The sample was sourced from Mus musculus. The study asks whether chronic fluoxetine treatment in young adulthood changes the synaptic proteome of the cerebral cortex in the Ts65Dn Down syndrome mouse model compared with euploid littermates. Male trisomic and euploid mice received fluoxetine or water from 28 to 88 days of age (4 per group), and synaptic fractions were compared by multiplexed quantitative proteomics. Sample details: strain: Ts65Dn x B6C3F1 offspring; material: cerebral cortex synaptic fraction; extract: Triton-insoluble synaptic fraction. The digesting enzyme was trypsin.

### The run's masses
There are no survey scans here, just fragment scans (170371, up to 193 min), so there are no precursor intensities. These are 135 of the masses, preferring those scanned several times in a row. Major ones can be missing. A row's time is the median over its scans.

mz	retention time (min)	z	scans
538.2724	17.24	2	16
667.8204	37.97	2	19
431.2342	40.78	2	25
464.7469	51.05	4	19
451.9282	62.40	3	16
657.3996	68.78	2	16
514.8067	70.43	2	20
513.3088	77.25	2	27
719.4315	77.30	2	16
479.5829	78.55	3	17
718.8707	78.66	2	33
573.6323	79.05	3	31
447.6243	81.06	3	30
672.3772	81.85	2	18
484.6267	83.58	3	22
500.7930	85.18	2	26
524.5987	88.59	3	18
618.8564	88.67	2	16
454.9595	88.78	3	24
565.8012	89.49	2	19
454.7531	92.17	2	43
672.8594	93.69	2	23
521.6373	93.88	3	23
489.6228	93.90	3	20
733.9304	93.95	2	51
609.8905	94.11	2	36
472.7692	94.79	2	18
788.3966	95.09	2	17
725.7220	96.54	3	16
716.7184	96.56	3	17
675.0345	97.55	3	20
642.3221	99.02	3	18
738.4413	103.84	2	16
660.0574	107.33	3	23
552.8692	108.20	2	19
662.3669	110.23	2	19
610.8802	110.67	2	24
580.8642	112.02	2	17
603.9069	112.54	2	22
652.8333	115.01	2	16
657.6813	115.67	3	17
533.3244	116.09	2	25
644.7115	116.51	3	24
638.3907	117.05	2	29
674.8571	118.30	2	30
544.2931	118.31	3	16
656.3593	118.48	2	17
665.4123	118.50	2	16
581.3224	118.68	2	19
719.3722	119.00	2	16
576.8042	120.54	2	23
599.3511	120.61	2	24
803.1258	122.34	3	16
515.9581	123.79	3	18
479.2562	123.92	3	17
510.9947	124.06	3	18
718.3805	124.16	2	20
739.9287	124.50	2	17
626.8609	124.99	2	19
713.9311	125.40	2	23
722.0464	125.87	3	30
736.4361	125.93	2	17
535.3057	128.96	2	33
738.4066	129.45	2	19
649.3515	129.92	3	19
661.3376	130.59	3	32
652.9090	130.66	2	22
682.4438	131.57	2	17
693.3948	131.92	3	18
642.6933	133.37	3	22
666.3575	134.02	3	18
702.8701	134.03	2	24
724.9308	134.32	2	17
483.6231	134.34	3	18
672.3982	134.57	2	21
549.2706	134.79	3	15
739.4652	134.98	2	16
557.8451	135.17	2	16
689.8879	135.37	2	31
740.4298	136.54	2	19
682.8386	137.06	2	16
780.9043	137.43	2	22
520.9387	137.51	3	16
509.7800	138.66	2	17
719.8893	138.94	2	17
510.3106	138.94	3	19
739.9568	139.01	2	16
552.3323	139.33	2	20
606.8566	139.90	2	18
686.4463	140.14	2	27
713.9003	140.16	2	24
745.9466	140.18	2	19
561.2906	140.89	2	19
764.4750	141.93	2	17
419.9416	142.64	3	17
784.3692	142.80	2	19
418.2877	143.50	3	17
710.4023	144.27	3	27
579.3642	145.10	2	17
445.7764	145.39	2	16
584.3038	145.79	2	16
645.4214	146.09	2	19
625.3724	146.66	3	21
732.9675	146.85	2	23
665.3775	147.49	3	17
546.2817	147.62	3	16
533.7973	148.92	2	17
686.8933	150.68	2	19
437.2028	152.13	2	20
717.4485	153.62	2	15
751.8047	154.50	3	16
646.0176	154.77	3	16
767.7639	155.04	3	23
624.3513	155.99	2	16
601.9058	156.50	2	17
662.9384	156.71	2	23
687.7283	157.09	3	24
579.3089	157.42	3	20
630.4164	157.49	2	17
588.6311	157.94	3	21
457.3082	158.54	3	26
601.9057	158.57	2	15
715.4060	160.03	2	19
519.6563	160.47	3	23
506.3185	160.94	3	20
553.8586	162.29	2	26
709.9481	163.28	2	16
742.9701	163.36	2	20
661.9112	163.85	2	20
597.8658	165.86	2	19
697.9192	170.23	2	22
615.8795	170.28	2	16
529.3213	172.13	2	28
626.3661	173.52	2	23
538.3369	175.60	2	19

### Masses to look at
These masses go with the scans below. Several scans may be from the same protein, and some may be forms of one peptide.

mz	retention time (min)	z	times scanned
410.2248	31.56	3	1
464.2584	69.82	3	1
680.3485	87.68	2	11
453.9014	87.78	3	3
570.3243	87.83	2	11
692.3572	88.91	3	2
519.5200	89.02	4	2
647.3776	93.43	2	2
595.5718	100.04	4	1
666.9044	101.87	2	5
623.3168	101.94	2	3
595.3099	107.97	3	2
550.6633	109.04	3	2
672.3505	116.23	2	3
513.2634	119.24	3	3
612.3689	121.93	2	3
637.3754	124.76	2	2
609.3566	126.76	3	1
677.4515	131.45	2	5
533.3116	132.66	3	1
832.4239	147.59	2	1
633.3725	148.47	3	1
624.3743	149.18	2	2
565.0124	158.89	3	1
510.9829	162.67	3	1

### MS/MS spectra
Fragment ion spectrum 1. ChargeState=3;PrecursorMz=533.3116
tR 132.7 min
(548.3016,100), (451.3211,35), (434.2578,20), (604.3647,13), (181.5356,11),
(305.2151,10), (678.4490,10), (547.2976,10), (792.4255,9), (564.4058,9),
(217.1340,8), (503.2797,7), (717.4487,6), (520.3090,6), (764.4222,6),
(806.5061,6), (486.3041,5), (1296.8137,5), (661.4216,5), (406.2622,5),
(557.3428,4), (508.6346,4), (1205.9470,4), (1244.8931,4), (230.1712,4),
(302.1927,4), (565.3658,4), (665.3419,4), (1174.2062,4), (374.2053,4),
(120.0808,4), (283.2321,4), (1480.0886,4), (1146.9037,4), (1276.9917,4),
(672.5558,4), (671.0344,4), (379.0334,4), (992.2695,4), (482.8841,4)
Matched peaks:
- y1, 451.3211
- y2, 564.4058
- y3, 678.4490
- y4, 806.5061
- b1, 434.2578
- b2, 548.3016
- b4, 792.4255
- y3-17, 661.4216
- a1, 406.2622
- a2, 520.3090
- imm(F), 120.0808
- intact tag, 305.2151
Rank 1: (tmtpro)-ENPFQNLK(tmtpro), probability 99%

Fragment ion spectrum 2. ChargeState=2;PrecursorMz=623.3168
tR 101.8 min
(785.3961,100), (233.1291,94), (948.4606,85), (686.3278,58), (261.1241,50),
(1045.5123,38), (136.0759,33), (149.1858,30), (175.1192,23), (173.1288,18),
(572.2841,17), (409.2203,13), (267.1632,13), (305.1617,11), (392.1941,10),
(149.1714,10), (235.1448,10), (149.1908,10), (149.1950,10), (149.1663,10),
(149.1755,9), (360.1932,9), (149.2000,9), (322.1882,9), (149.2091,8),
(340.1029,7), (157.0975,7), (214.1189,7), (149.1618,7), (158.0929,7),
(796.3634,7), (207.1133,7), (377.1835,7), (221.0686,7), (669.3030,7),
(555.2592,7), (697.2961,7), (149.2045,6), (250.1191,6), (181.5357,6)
Matched peaks: no assignments
Rank 1: unknown

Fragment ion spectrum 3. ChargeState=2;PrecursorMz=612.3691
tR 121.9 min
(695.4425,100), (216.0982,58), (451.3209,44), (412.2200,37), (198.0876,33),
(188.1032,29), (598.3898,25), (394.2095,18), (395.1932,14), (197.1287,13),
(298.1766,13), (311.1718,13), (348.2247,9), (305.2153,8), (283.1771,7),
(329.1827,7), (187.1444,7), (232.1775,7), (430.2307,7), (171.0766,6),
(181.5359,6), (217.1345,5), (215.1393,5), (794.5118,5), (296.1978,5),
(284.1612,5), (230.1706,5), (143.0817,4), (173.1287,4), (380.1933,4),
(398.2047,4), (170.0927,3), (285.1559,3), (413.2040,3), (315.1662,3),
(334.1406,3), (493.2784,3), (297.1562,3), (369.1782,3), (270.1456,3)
Matched peaks:
- y1, 451.3209
- y2, 598.3898
- y3, 695.4425
- y4, 794.5118
- b2, 216.0982
- b3, 329.1827
- b4, 430.2307
- b2-18, 198.0876
- b3-18, 311.1718
- b4-18, 412.2200
- b4-17, 413.2040
- a2, 188.1032
- internal-TI-28, 187.1444
- internal-VP, 197.1287
- internal-TI, 215.1393
- internal-TVP, 298.1766
- intact tag, 305.2153
Rank 1: NTITVPFK(tmtpro), probability 99%

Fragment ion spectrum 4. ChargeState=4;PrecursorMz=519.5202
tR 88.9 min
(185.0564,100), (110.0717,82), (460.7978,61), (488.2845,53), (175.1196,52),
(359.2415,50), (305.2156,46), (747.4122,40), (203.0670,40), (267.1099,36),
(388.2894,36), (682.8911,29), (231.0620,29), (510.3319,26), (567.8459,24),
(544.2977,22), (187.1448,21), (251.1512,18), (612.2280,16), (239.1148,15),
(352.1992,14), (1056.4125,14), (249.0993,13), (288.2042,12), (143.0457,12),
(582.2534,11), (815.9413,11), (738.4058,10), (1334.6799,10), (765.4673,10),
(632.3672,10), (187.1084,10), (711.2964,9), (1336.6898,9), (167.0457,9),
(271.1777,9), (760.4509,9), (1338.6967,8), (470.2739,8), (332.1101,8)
Matched peaks:
- y1, 175.1196
- y2, 288.2042
- y3, 359.2415
- y4, 488.2845
- y5^2, 460.7978
- y6^2, 510.3319
- y7^2, 567.8459
- y8^2, 632.3672
- y9^2, 682.8911
- y10^2, 747.4122
- y11^2, 815.9413
- y11^3, 544.2977
- b2, 231.0620
- b3, 332.1101
- b5, 582.2534
- b6, 711.2964
- b9, 1056.4125
- y2-17, 271.1777
- y4-18, 470.2739
- y10-18^2, 738.4058
- a2, 203.0670
- internal-HE-28, 239.1148
- internal-HE-18, 249.0993
- internal-LH, 251.1512
- internal-HE, 267.1099
- internal-TLH, 352.1992
- imm(H), 110.0717
- intact tag, 305.2156
Rank 1: DDTLHETEDVK(tmtpro)EAIR, probability 99%

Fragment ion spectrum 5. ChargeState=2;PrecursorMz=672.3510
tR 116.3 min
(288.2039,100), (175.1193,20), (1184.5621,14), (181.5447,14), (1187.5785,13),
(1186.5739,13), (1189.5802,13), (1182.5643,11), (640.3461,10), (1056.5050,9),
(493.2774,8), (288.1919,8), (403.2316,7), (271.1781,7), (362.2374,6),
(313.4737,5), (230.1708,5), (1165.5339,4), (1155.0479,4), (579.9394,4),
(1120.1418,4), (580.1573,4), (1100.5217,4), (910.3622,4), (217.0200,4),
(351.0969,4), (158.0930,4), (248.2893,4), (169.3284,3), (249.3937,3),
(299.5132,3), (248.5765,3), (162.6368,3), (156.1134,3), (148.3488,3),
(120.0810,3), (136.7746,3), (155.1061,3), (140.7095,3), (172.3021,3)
Matched peaks:
- y1, 175.1193
- y2, 288.2039
- y3, 403.2316
- b1, 362.2374
- b2, 493.2774
- b3, 640.3461
- b7, 1056.5050
- y1-17, 158.0930
- y2-17, 271.1781
- imm(F), 120.0810
Rank 1: (tmtpro)-GMFTAEDLR, probability 99%

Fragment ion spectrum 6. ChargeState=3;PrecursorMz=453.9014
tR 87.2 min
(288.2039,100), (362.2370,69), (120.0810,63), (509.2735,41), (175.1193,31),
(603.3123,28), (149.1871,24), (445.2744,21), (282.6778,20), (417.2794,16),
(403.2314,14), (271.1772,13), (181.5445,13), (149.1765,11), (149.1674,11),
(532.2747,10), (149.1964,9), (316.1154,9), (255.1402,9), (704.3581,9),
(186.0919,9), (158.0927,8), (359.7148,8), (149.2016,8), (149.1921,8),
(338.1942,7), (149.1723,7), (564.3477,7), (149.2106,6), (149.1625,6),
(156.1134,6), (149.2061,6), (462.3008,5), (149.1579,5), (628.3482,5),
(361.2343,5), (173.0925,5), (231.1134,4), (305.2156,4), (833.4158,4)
Relative to scan 5, this peptide measures about 15.99 Da heavier. Recurring here: scan 5's b1, y1, y2 and y3. Shifted by that mass: scan 5's b2 to 509.2735.
Matched peaks:
- y1, 175.1193
- y2, 288.2039
- y3, 403.2314
- y4, 532.2747
- y5, 603.3123
- y6, 704.3581
- b1, 362.2370
- b2, 509.2735
- y1-17, 158.0927
- y2-17, 271.1772
- y7-18, 833.4158
- b2-64, 445.2744
- a3, 628.3482
- internal-TA, 173.0925
- internal-AED, 316.1154
- imm(F), 120.0810
- intact tag, 305.2156
Rank 1: (tmtpro)-GM(ox)FTAEDLR, probability 99%

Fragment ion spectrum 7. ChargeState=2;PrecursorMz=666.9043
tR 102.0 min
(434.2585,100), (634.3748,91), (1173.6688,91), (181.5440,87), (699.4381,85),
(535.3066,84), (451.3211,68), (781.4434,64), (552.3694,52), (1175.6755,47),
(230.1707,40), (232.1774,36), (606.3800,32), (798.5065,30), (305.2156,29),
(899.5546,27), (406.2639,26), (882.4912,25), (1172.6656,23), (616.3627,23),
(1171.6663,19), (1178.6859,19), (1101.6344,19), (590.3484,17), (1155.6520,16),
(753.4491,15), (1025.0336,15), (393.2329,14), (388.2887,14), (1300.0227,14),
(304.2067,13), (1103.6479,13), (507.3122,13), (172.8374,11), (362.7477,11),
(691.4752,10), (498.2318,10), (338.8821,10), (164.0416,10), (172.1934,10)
Matched peaks: no assignments
Rank 1: unknown

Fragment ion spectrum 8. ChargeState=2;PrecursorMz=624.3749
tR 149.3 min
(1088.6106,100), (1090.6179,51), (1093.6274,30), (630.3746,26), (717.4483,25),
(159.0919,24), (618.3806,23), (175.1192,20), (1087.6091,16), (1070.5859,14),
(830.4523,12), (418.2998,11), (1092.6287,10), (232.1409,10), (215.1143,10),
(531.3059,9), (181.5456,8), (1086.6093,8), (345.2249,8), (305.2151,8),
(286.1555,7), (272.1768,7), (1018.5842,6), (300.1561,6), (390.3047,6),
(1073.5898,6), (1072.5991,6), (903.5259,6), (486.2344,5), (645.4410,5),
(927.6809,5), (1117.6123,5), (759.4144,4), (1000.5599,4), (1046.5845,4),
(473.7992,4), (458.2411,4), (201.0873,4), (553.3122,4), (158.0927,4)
Matched peaks:
- y1, 175.1192
- y2, 232.1409
- y3, 345.2249
- y4, 531.3059
- y5, 630.3746
- y6, 759.4144
- y7, 830.4523
- b1, 418.2998
- b3, 618.3806
- b4, 717.4483
- b5, 903.5259
- y1-17, 158.0927
- y2-17, 215.1143
- a1, 390.3047
- internal-AEV, 300.1561
- internal-AEVW, 486.2344
- imm(W), 159.0919
- intact tag, 305.2151
Rank 1: (tmtpro)-IAEVWIGR, probability 99%

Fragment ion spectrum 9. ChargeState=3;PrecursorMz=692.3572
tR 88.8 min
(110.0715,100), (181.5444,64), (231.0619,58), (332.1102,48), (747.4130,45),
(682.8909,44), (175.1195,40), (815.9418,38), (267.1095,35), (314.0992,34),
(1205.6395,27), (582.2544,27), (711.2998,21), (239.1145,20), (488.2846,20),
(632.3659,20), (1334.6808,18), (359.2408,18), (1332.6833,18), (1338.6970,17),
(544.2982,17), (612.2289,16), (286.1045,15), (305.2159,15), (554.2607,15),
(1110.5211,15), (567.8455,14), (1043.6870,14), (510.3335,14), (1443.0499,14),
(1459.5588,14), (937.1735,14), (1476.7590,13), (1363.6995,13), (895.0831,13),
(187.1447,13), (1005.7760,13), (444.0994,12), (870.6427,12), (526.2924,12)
The same neutral mass as scan 4, at another charge and at about the same time. Shared peaks include that scan's y3, y4, y6^2, y7^2, y8^2, y9^2, y10^2 and y11^2.
Matched peaks:
- y1, 175.1195
- y3, 359.2408
- y4, 488.2846
- y6^2, 510.3335
- y7^2, 567.8455
- y8^2, 632.3659
- y9^2, 682.8909
- y10^2, 747.4130
- y11^2, 815.9418
- b2, 231.0619
- b3, 332.1102
- b5, 582.2544
- b6, 711.2998
- b3-18, 314.0992
- a5, 554.2607
- internal-HE-28, 239.1145
- internal-HE, 267.1095
- imm(H), 110.0715
- intact tag, 305.2159
Rank 1: DDTLHETEDVK(tmtpro)EAIR, probability 99%

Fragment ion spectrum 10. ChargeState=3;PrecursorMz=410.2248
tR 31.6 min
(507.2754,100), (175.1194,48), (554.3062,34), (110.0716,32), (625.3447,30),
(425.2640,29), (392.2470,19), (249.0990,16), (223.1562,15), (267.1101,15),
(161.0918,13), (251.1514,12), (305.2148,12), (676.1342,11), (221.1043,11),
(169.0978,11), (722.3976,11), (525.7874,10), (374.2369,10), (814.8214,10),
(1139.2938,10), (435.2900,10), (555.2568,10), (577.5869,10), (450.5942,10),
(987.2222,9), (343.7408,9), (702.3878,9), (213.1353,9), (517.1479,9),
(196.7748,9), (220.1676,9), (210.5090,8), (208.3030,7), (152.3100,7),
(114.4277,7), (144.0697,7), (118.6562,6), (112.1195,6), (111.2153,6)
Matched peaks:
- y1, 175.1194
- y3, 425.2640
- y3^2, 213.1353
- y4, 554.3062
- y5, 625.3447
- y6, 722.3976
- b1, 392.2470
- b2, 507.2754
- internal-PA, 169.0978
- internal-HL-28, 223.1562
- internal-EH-18, 249.0990
- internal-HL, 251.1514
- internal-EH, 267.1101
- imm(H), 110.0716
- intact tag, 305.2148
Rank 1: (tmtpro)-SDPAEHLR, probability 99%

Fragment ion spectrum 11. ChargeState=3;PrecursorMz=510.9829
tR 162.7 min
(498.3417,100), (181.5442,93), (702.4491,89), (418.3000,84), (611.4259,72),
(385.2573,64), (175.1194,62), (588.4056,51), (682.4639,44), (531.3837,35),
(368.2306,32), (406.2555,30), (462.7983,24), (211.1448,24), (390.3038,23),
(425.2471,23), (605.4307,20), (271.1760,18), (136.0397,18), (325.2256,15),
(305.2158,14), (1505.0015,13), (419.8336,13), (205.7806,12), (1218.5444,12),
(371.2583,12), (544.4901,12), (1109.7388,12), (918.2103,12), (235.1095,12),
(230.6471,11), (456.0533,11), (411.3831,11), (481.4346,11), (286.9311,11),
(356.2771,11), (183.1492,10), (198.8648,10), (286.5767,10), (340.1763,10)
Matched peaks:
- y1, 175.1194
- y3, 385.2573
- y4, 498.3417
- y5, 611.4259
- y6, 682.4639
- b1, 418.3000
- b2, 531.3837
- b3, 588.4056
- b4, 702.4491
- y2-17, 271.1760
- y3-17, 368.2306
- a1, 390.3038
- internal-LP-28, 183.1492
- internal-LP, 211.1448
- intact tag, 305.2158
Rank 1: (tmtpro)-LIGNM(ox)ALLPLR, probability 99%

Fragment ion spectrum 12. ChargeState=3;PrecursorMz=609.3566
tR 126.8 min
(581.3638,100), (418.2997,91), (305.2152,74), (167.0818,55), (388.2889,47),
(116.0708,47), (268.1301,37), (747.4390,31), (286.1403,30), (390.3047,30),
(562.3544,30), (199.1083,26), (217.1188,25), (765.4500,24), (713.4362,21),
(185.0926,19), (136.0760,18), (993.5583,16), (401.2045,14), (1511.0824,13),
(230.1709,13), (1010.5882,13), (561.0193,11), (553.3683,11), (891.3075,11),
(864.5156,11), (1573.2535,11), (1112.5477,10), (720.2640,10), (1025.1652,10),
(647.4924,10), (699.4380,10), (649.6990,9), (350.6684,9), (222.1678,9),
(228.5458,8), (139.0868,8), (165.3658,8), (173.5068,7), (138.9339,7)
Matched peaks:
- y1, 116.0708
- y2, 217.1188
- y4, 401.2045
- b1, 418.2997
- b2, 581.3638
- b4, 765.4500
- b5, 864.5156
- b6, 993.5583
- b7^2, 713.4362
- y2-18, 199.1083
- y3-18, 286.1403
- b4-18, 747.4390
- a1, 390.3047
- a2, 553.3683
- internal-PS-18, 167.0818
- internal-PS, 185.0926
- internal-EK(tmtpro), 562.3544
- imm(Y), 136.0760
- intact tag, 305.2152
Rank 1: (tmtpro)-LYPSVEK(tmtpro)PSTP, probability 99%

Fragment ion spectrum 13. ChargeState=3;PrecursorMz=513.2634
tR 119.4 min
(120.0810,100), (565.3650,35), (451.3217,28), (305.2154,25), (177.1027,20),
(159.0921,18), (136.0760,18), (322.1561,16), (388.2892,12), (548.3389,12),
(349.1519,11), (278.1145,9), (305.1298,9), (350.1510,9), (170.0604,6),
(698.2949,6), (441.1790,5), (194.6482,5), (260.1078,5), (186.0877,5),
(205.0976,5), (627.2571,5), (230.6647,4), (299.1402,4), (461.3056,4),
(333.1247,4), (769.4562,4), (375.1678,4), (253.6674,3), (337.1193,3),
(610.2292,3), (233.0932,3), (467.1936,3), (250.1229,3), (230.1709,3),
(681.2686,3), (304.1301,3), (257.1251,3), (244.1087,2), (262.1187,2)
Matched peaks:
- y1, 451.3217
- y2, 565.3650
- y4, 769.4562
- b2, 350.1510
- b4, 627.2571
- b5, 698.2949
- y2-17, 548.3389
- b4-17, 610.2292
- b5-17, 681.2686
- a2, 322.1561
- internal-GF-28, 177.1027
- internal-NA, 186.0877
- internal-GF, 205.0976
- internal-NAA, 257.1251
- internal-FN, 262.1187
- internal-YN, 278.1145
- internal-YNA, 349.1519
- internal-YYN, 441.1790
- imm(F), 120.0810
- imm(Y), 136.0760
- imm(W), 159.0921
- intact tag, 305.2154
Rank 1: WYYNAAGFNK(tmtpro), probability 99%

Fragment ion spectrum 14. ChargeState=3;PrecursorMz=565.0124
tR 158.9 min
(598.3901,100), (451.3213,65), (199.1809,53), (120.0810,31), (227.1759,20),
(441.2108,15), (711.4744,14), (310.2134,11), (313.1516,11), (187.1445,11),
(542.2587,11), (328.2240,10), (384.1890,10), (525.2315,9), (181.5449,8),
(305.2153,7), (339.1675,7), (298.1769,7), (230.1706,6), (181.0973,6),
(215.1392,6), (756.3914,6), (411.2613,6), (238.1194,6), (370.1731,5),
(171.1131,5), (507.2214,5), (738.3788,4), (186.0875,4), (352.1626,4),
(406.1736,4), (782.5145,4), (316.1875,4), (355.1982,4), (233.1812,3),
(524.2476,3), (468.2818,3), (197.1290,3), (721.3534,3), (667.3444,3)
Matched peaks:
- y1, 451.3213
- y2, 598.3901
- y3, 711.4744
- y4, 782.5145
- b2, 227.1759
- b3, 328.2240
- b3-18, 310.2134
- a2, 199.1809
- internal-NA, 186.0875
- internal-IT-28, 187.1445
- internal-IT-18, 197.1290
- internal-IT, 215.1392
- internal-TLT-18, 298.1769
- internal-PTN, 313.1516
- internal-TLT, 316.1875
- internal-GPTN, 370.1731
- internal-PTNA, 384.1890
- imm(F), 120.0810
- intact tag, 305.2153
Rank 1: IITLTGPTNAIFK(tmtpro), probability 99%

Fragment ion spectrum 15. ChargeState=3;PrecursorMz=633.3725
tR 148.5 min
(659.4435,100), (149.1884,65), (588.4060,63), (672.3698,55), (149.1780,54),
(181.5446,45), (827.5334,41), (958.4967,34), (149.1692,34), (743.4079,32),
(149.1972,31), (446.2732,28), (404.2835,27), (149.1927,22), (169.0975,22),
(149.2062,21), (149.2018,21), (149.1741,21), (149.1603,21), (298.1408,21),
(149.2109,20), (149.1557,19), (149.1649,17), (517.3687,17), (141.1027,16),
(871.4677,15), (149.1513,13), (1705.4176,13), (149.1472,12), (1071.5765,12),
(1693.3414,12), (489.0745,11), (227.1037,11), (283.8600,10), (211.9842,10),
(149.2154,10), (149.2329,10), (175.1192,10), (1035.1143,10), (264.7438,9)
Matched peaks:
- y1, 175.1192
- y4, 446.2732
- y6, 672.3698
- y7, 743.4079
- y8, 871.4677
- y9, 958.4967
- y10, 1071.5765
- b1, 404.2835
- b2, 517.3687
- b3, 588.4060
- b4, 659.4435
- b6, 827.5334
- internal-AP-28, 141.1027
- internal-AP, 169.0975
- internal-PE, 227.1037
- internal-APE, 298.1408
Rank 1: (tmtpro)-VLAAPAISQAPEALSR, probability 99%

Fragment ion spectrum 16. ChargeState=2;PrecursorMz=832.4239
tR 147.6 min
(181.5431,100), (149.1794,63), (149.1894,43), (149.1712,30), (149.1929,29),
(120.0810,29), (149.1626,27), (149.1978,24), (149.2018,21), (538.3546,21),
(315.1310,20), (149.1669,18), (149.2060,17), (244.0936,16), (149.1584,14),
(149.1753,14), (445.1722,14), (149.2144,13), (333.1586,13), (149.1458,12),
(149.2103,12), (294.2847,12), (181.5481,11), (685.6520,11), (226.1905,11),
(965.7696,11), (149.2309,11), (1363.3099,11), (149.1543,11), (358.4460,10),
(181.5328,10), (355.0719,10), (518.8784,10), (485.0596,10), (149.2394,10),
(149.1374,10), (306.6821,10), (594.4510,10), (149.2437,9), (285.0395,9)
Matched peaks: no assignments
Rank 1: unassigned

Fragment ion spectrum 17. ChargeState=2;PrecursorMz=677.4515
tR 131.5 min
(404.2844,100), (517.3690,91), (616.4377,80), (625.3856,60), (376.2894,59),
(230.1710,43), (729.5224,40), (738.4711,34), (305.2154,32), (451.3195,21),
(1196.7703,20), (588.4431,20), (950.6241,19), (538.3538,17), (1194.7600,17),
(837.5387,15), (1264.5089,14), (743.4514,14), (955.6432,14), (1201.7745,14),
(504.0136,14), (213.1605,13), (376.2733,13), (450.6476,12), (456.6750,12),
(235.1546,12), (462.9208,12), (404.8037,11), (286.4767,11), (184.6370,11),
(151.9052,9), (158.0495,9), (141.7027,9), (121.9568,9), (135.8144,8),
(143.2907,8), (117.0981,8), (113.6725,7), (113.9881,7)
Matched peaks:
- y1, 451.3195
- y2, 538.3538
- y3, 625.3856
- y4, 738.4711
- y5, 837.5387
- y6, 950.6241
- b1, 404.2844
- b2, 517.3690
- b3, 616.4377
- b4, 729.5224
- a1, 376.2894
- a3, 588.4431
- internal-LV, 213.1605
- intact tag, 305.2154
Rank 1: (tmtpro)-VLVISSK(tmtpro), probability 99%

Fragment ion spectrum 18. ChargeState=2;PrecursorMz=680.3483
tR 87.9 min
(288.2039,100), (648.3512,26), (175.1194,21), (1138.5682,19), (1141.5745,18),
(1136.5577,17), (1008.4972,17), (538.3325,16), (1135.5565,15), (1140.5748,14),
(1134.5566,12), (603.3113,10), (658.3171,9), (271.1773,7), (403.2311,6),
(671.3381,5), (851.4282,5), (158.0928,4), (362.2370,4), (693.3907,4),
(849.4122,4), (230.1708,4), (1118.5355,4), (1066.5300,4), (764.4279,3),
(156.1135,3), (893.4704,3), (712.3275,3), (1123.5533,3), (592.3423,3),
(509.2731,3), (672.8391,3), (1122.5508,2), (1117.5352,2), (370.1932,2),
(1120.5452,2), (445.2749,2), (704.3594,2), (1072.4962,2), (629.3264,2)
Same neutral mass as scan 6, in a different charge state. The peaks in common include that scan's b1, b2, y1, y2, y3, y5 and y6.
Matched peaks:
- y1, 175.1194
- y2, 288.2039
- y3, 403.2311
- y5, 603.3113
- y6, 704.3594
- y7, 851.4282
- b1, 362.2370
- b2, 509.2731
- b7, 1072.4962
- y1-17, 158.0928
- y2-17, 271.1773
- b2-64, 445.2749
- b3-64, 592.3423
- b4-64, 693.3907
- b5-64, 764.4279
- b6-64, 893.4704
- b7-64, 1008.4972
- parent-64^2, 648.3512
Rank 1: (tmtpro)-GM(ox)FTAEDLR, probability 99%

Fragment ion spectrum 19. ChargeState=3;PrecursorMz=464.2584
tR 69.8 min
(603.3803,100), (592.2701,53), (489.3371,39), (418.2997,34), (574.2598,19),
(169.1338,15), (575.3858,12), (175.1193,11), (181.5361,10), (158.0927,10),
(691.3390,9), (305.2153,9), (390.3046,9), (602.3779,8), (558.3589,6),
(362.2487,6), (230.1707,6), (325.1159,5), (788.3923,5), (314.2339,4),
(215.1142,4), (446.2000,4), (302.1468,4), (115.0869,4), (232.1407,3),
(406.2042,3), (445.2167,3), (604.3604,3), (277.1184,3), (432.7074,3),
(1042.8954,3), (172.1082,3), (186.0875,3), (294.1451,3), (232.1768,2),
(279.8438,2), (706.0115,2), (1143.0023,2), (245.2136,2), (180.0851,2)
Matched peaks:
- y1, 175.1193
- y2, 232.1407
- y4, 406.2042
- y6, 592.2701
- y7, 691.3390
- y8, 788.3923
- b1, 418.2997
- b2, 489.3371
- b3, 603.3803
- y1-17, 158.0927
- y2-17, 215.1142
- y3-17, 302.1468
- y5-18, 445.2167
- y5-17, 446.2000
- y6-18, 574.2598
- a1, 390.3046
- a3, 575.3858
- internal-AN, 186.0875
- intact tag, 305.2153
Rank 1: (tmtpro)-IANPVEGSSGR, probability 99%

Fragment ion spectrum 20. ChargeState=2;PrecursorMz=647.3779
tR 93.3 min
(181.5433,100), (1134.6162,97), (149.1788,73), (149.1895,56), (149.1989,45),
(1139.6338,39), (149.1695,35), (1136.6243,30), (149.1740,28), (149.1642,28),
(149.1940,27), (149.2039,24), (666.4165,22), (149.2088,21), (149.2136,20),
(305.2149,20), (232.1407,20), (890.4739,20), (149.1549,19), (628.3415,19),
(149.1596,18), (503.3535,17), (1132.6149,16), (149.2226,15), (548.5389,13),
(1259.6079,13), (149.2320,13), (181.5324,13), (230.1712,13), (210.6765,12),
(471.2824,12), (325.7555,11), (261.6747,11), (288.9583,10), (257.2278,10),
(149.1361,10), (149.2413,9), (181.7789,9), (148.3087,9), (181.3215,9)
Matched peaks:
- y2, 232.1407
- y6, 628.3415
- y8, 890.4739
- b2, 503.3535
- b3, 666.4165
- intact tag, 305.2149
Rank 1: (tmtpro)-VVYPAVEGR, probability 50%; alternatively other, probability 50%

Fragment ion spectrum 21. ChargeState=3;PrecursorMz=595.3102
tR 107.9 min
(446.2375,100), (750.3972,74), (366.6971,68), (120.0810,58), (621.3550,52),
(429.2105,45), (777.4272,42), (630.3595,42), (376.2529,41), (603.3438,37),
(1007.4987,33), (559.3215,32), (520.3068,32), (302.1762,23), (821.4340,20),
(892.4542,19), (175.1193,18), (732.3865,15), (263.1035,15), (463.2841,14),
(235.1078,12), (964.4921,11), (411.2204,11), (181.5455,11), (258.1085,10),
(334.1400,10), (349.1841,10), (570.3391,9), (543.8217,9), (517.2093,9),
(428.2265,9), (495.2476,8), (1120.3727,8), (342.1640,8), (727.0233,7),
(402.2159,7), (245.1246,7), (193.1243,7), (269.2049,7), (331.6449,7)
Matched peaks:
- y1, 175.1193
- y3, 349.1841
- y4, 446.2375
- y5, 559.3215
- y6, 630.3595
- y7, 777.4272
- b1, 376.2529
- b2, 463.2841
- b3, 520.3068
- b4, 621.3550
- b5, 750.3972
- b6, 821.4340
- b8, 1007.4987
- y2-17, 245.1246
- y4-18, 428.2265
- y4-17, 429.2105
- b4-18, 603.3438
- b5-18, 732.3865
- internal-DF-28, 235.1078
- internal-AAD, 258.1085
- internal-DF, 263.1035
- internal-ADF, 334.1400
- imm(F), 120.0810
Rank 1: (tmtpro)-ASGTEAADFALPSSR, probability 99%

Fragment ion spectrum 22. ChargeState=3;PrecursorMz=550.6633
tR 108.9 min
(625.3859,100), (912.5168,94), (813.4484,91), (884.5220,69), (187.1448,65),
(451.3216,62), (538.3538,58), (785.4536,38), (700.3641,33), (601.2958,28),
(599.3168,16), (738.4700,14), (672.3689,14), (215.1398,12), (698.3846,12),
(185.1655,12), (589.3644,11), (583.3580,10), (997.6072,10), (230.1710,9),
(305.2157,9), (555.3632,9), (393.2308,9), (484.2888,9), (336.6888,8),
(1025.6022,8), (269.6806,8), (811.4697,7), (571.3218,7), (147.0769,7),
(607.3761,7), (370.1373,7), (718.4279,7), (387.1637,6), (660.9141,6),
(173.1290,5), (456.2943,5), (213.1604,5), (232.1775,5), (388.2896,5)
Against scan 17, this peptide measures about 296.08 Da heavier. The peaks in common include scan 17's y1, y2, y3 and y4. Moved by the same mass: that scan's b1 to 700.3641 (b6 here), b2 to 813.4484 (b7 here), b3 to 912.5168 (b8 here), b4 to 1025.6022 (b9 here).
Matched peaks:
- y1, 451.3216
- y2, 538.3538
- y2^2, 269.6806
- y3, 625.3859
- y4, 738.4700
- y9^2, 660.9141
- y10^2, 718.4279
- b2, 215.1398
- b5, 601.2958
- b6, 700.3641
- b7, 813.4484
- b8, 912.5168
- b9, 1025.6022
- y3-18, 607.3761
- a2, 187.1448
- a6, 672.3689
- a7, 785.4536
- a8, 884.5220
- a9, 997.6072
- internal-VL-28, 185.1655
- internal-VL, 213.1604
- internal-DDR, 387.1637
- internal-DRVL, 484.2888
- intact tag, 305.2157
Rank 1: TLDDRVLVISSK(tmtpro), probability 99%

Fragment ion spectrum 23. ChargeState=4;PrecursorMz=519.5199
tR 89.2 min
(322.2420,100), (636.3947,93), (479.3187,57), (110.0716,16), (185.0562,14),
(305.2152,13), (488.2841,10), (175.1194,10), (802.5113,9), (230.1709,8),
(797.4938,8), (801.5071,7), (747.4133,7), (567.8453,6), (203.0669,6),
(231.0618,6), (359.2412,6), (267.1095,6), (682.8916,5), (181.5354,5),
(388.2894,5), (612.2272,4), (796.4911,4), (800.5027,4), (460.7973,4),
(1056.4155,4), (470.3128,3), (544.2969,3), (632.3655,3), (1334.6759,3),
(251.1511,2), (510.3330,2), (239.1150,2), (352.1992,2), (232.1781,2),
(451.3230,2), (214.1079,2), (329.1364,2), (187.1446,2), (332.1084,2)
Same neutral mass as scan 9, in a different charge state and at about the same time. Shared peaks include scan 9's y1, y3, y4, y6^2, y7^2, y8^2, y9^2 and y10^2.
Matched peaks:
- y1, 175.1194
- y3, 359.2412
- y4, 488.2841
- y5^2, 460.7973
- y6^2, 510.3330
- y7^2, 567.8453
- y8^2, 632.3655
- y9^2, 682.8916
- y10^2, 747.4133
- y11^3, 544.2969
- b2, 231.0618
- b3, 332.1084
- b9, 1056.4155
- a2, 203.0669
- internal-TLH, 352.1992
- imm(H), 110.0716
- intact tag, 305.2152
Rank 1: DDTLHETEDVK(tmtpro)EAIR, probability 99%

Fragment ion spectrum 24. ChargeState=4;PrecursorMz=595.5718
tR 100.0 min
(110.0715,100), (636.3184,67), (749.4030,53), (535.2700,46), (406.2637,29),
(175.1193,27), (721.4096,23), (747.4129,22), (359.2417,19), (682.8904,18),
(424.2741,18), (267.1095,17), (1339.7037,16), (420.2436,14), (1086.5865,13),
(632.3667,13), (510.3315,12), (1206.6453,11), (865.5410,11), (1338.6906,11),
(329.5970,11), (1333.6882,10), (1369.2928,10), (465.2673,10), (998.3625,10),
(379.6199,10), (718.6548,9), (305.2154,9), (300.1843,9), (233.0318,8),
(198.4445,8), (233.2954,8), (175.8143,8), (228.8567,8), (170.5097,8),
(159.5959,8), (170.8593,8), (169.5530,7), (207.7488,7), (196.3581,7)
Against scan 4, the neutral mass is about 304.21 Da heavier. Recurring here: that scan's y1, y3, y6^2, y8^2, y9^2 and y10^2. Shifted by that mass: that scan's b2 to 535.2700, b3 to 636.3184.
Matched peaks:
- y1, 175.1193
- y3, 359.2417
- y6^2, 510.3315
- y8^2, 632.3667
- y9^2, 682.8904
- y10^2, 747.4129
- b1, 420.2436
- b2, 535.2700
- b3, 636.3184
- b4, 749.4030
- a4, 721.4096
- internal-HE, 267.1095
- imm(H), 110.0715
- intact tag, 305.2154
Rank 1: (tmtpro)-DDTLHETEDVK(tmtpro)EAIR, probability 99%

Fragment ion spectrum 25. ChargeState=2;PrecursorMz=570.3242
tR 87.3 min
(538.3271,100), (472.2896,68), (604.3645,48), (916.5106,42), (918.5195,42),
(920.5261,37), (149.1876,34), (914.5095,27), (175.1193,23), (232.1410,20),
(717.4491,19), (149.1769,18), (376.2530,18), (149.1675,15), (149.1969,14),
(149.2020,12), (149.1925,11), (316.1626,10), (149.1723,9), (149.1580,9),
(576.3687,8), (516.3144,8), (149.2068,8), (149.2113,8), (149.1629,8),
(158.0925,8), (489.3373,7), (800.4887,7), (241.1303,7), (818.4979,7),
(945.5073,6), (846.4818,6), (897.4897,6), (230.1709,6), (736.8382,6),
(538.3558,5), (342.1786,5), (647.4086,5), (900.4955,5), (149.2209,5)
Matched peaks:
- y1, 175.1193
- b1, 376.2530
- b2, 489.3373
- b3, 604.3645
- b4, 717.4491
- b5, 818.4979
- y1-17, 158.0925
- y4-64, 472.2896
- b5-18, 800.4887
- a3, 576.3687
- parent-64^2, 538.3271
Rank 1: (tmtpro)-ALDLTM(ox)R, probability 99%

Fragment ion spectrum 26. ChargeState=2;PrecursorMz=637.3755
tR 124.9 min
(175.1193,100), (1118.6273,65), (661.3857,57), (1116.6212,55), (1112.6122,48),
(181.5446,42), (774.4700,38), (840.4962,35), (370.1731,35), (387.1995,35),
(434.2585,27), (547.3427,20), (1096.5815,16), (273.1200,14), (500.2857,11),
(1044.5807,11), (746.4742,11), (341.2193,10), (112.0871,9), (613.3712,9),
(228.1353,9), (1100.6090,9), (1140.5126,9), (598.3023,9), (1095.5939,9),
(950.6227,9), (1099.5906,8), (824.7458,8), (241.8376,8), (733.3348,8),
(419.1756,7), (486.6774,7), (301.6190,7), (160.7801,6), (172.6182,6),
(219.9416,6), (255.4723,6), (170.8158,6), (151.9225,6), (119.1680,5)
Matched peaks:
- y1, 175.1193
- y3, 387.1995
- y4, 500.2857
- y5, 613.3712
- y7, 840.4962
- b1, 434.2585
- b2, 547.3427
- b3, 661.3857
- b4, 774.4700
- y2-17, 273.1200
- y3-17, 370.1731
- a4, 746.4742
- internal-IN, 228.1353
- internal-INL, 341.2193
- imm(R-17), 112.0871
Rank 1: (tmtpro)-EINLLPDR, probability 99%

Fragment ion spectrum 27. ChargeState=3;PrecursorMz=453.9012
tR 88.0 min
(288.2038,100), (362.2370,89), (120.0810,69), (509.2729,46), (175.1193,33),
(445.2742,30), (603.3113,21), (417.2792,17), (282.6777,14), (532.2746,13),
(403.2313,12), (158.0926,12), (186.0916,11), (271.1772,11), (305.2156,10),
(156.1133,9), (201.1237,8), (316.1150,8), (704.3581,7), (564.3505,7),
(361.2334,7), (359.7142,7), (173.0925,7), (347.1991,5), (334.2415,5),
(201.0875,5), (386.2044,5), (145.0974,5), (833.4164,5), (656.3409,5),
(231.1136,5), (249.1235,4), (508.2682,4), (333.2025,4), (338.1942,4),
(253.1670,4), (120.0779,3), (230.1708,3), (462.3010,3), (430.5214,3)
The same neutral mass as scan 18, in a different charge state and at about the same time. Recurring here: that scan's b1, b2, y1, y2, y3, y5 and y6.
Matched peaks:
- y1, 175.1193
- y2, 288.2038
- y3, 403.2313
- y4, 532.2746
- y5, 603.3113
- y6, 704.3581
- b1, 362.2370
- b2, 509.2729
- b3, 656.3409
- y1-17, 158.0926
- y2-17, 271.1772
- y3-17, 386.2044
- y7-18, 833.4164
- b2-64, 445.2742
- a1, 334.2415
- internal-TA-28, 145.0974
- internal-TA, 173.0925
- internal-AE, 201.0875
- internal-FT-18, 231.1136
- internal-FT, 249.1235
- internal-AED, 316.1150
- imm(F), 120.0810
- intact tag, 305.2156
Rank 1: (tmtpro)-GM(ox)FTAEDLR, probability 99%

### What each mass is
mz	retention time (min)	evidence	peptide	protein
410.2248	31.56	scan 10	(tmtpro)-SDPAEHLR	Mb21d2
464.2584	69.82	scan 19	(tmtpro)-IANPVEGSSGR	Pcbp1
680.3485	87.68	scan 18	(tmtpro)-GM(ox)FTAEDLR	Atp6v1f
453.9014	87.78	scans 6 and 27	(tmtpro)-GM(ox)FTAEDLR	Atp6v1f
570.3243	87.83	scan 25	(tmtpro)-ALDLTM(ox)R	Uqcrb
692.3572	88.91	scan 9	DDTLHETEDVK(tmtpro)EAIR	Uqcrb
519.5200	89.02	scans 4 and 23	DDTLHETEDVK(tmtpro)EAIR	Uqcrb
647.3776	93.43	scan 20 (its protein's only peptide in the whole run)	(tmtpro)-VVYPAVEGR (uncertain)	Nt5e, if the peptide is right (rests on one peptide)
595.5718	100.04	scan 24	(tmtpro)-DDTLHETEDVK(tmtpro)EAIR	Uqcrb
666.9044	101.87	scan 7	unknown	-
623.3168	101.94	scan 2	unknown	-
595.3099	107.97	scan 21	(tmtpro)-ASGTEAADFALPSSR	Tp53bp1
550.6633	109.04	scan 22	TLDDRVLVISSK(tmtpro)	Dnaja4
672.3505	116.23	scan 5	(tmtpro)-GMFTAEDLR	Atp6v1f
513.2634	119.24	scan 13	WYYNAAGFNK(tmtpro)	Uqcrb
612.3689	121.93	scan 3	NTITVPFK(tmtpro)	Purg
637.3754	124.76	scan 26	(tmtpro)-EINLLPDR	Pdk2
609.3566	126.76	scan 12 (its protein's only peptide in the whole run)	(tmtpro)-LYPSVEK(tmtpro)PSTP	Mtfp1 (rests on one peptide)
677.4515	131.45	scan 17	(tmtpro)-VLVISSK(tmtpro)	Dnaja4
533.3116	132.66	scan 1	(tmtpro)-ENPFQNLK(tmtpro)	Tp53bp1
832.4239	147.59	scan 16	unknown	-
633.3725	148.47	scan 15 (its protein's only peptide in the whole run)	(tmtpro)-VLAAPAISQAPEALSR	Igdcc4 (rests on one peptide)
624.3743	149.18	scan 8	(tmtpro)-IAEVWIGR	Purg
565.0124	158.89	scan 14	IITLTGPTNAIFK(tmtpro)	Pcbp1
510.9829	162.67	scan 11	(tmtpro)-LIGNM(ox)ALLPLR	Arpc3

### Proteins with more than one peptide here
- Scans 1 and 21: 2 peptides of TP53-binding protein 1 (Tp53bp1, P70399). These scans cover residues 1338-1352 and 1863-1870 of its 1969 residues.
- Scans 3 and 8: 2 peptides of Purine-rich element-binding protein gamma (Purg, Q8R4E6). These scans cover residues 90-97 and 301-308 of its 350 residues.
- Scans 4, 9, 13, 23, 24 and 25: 3 peptides of Cytochrome b-c1 complex subunit 7 (Uqcrb, Q9D855). These scans cover residues 20-29, 35-49 and 66-72 of its 111 residues.
- Scans 14 and 19: 2 peptides of Poly(rC)-binding protein 1 (Pcbp1, P60335). These scans cover residues 58-70 and 315-325 of its 356 residues.
- Scans 17 and 22: 2 peptides of DnaJ homolog subfamily A member 4 (Dnaja4, Q9JMC3). These scans cover residues 280-291 of its 397 residues.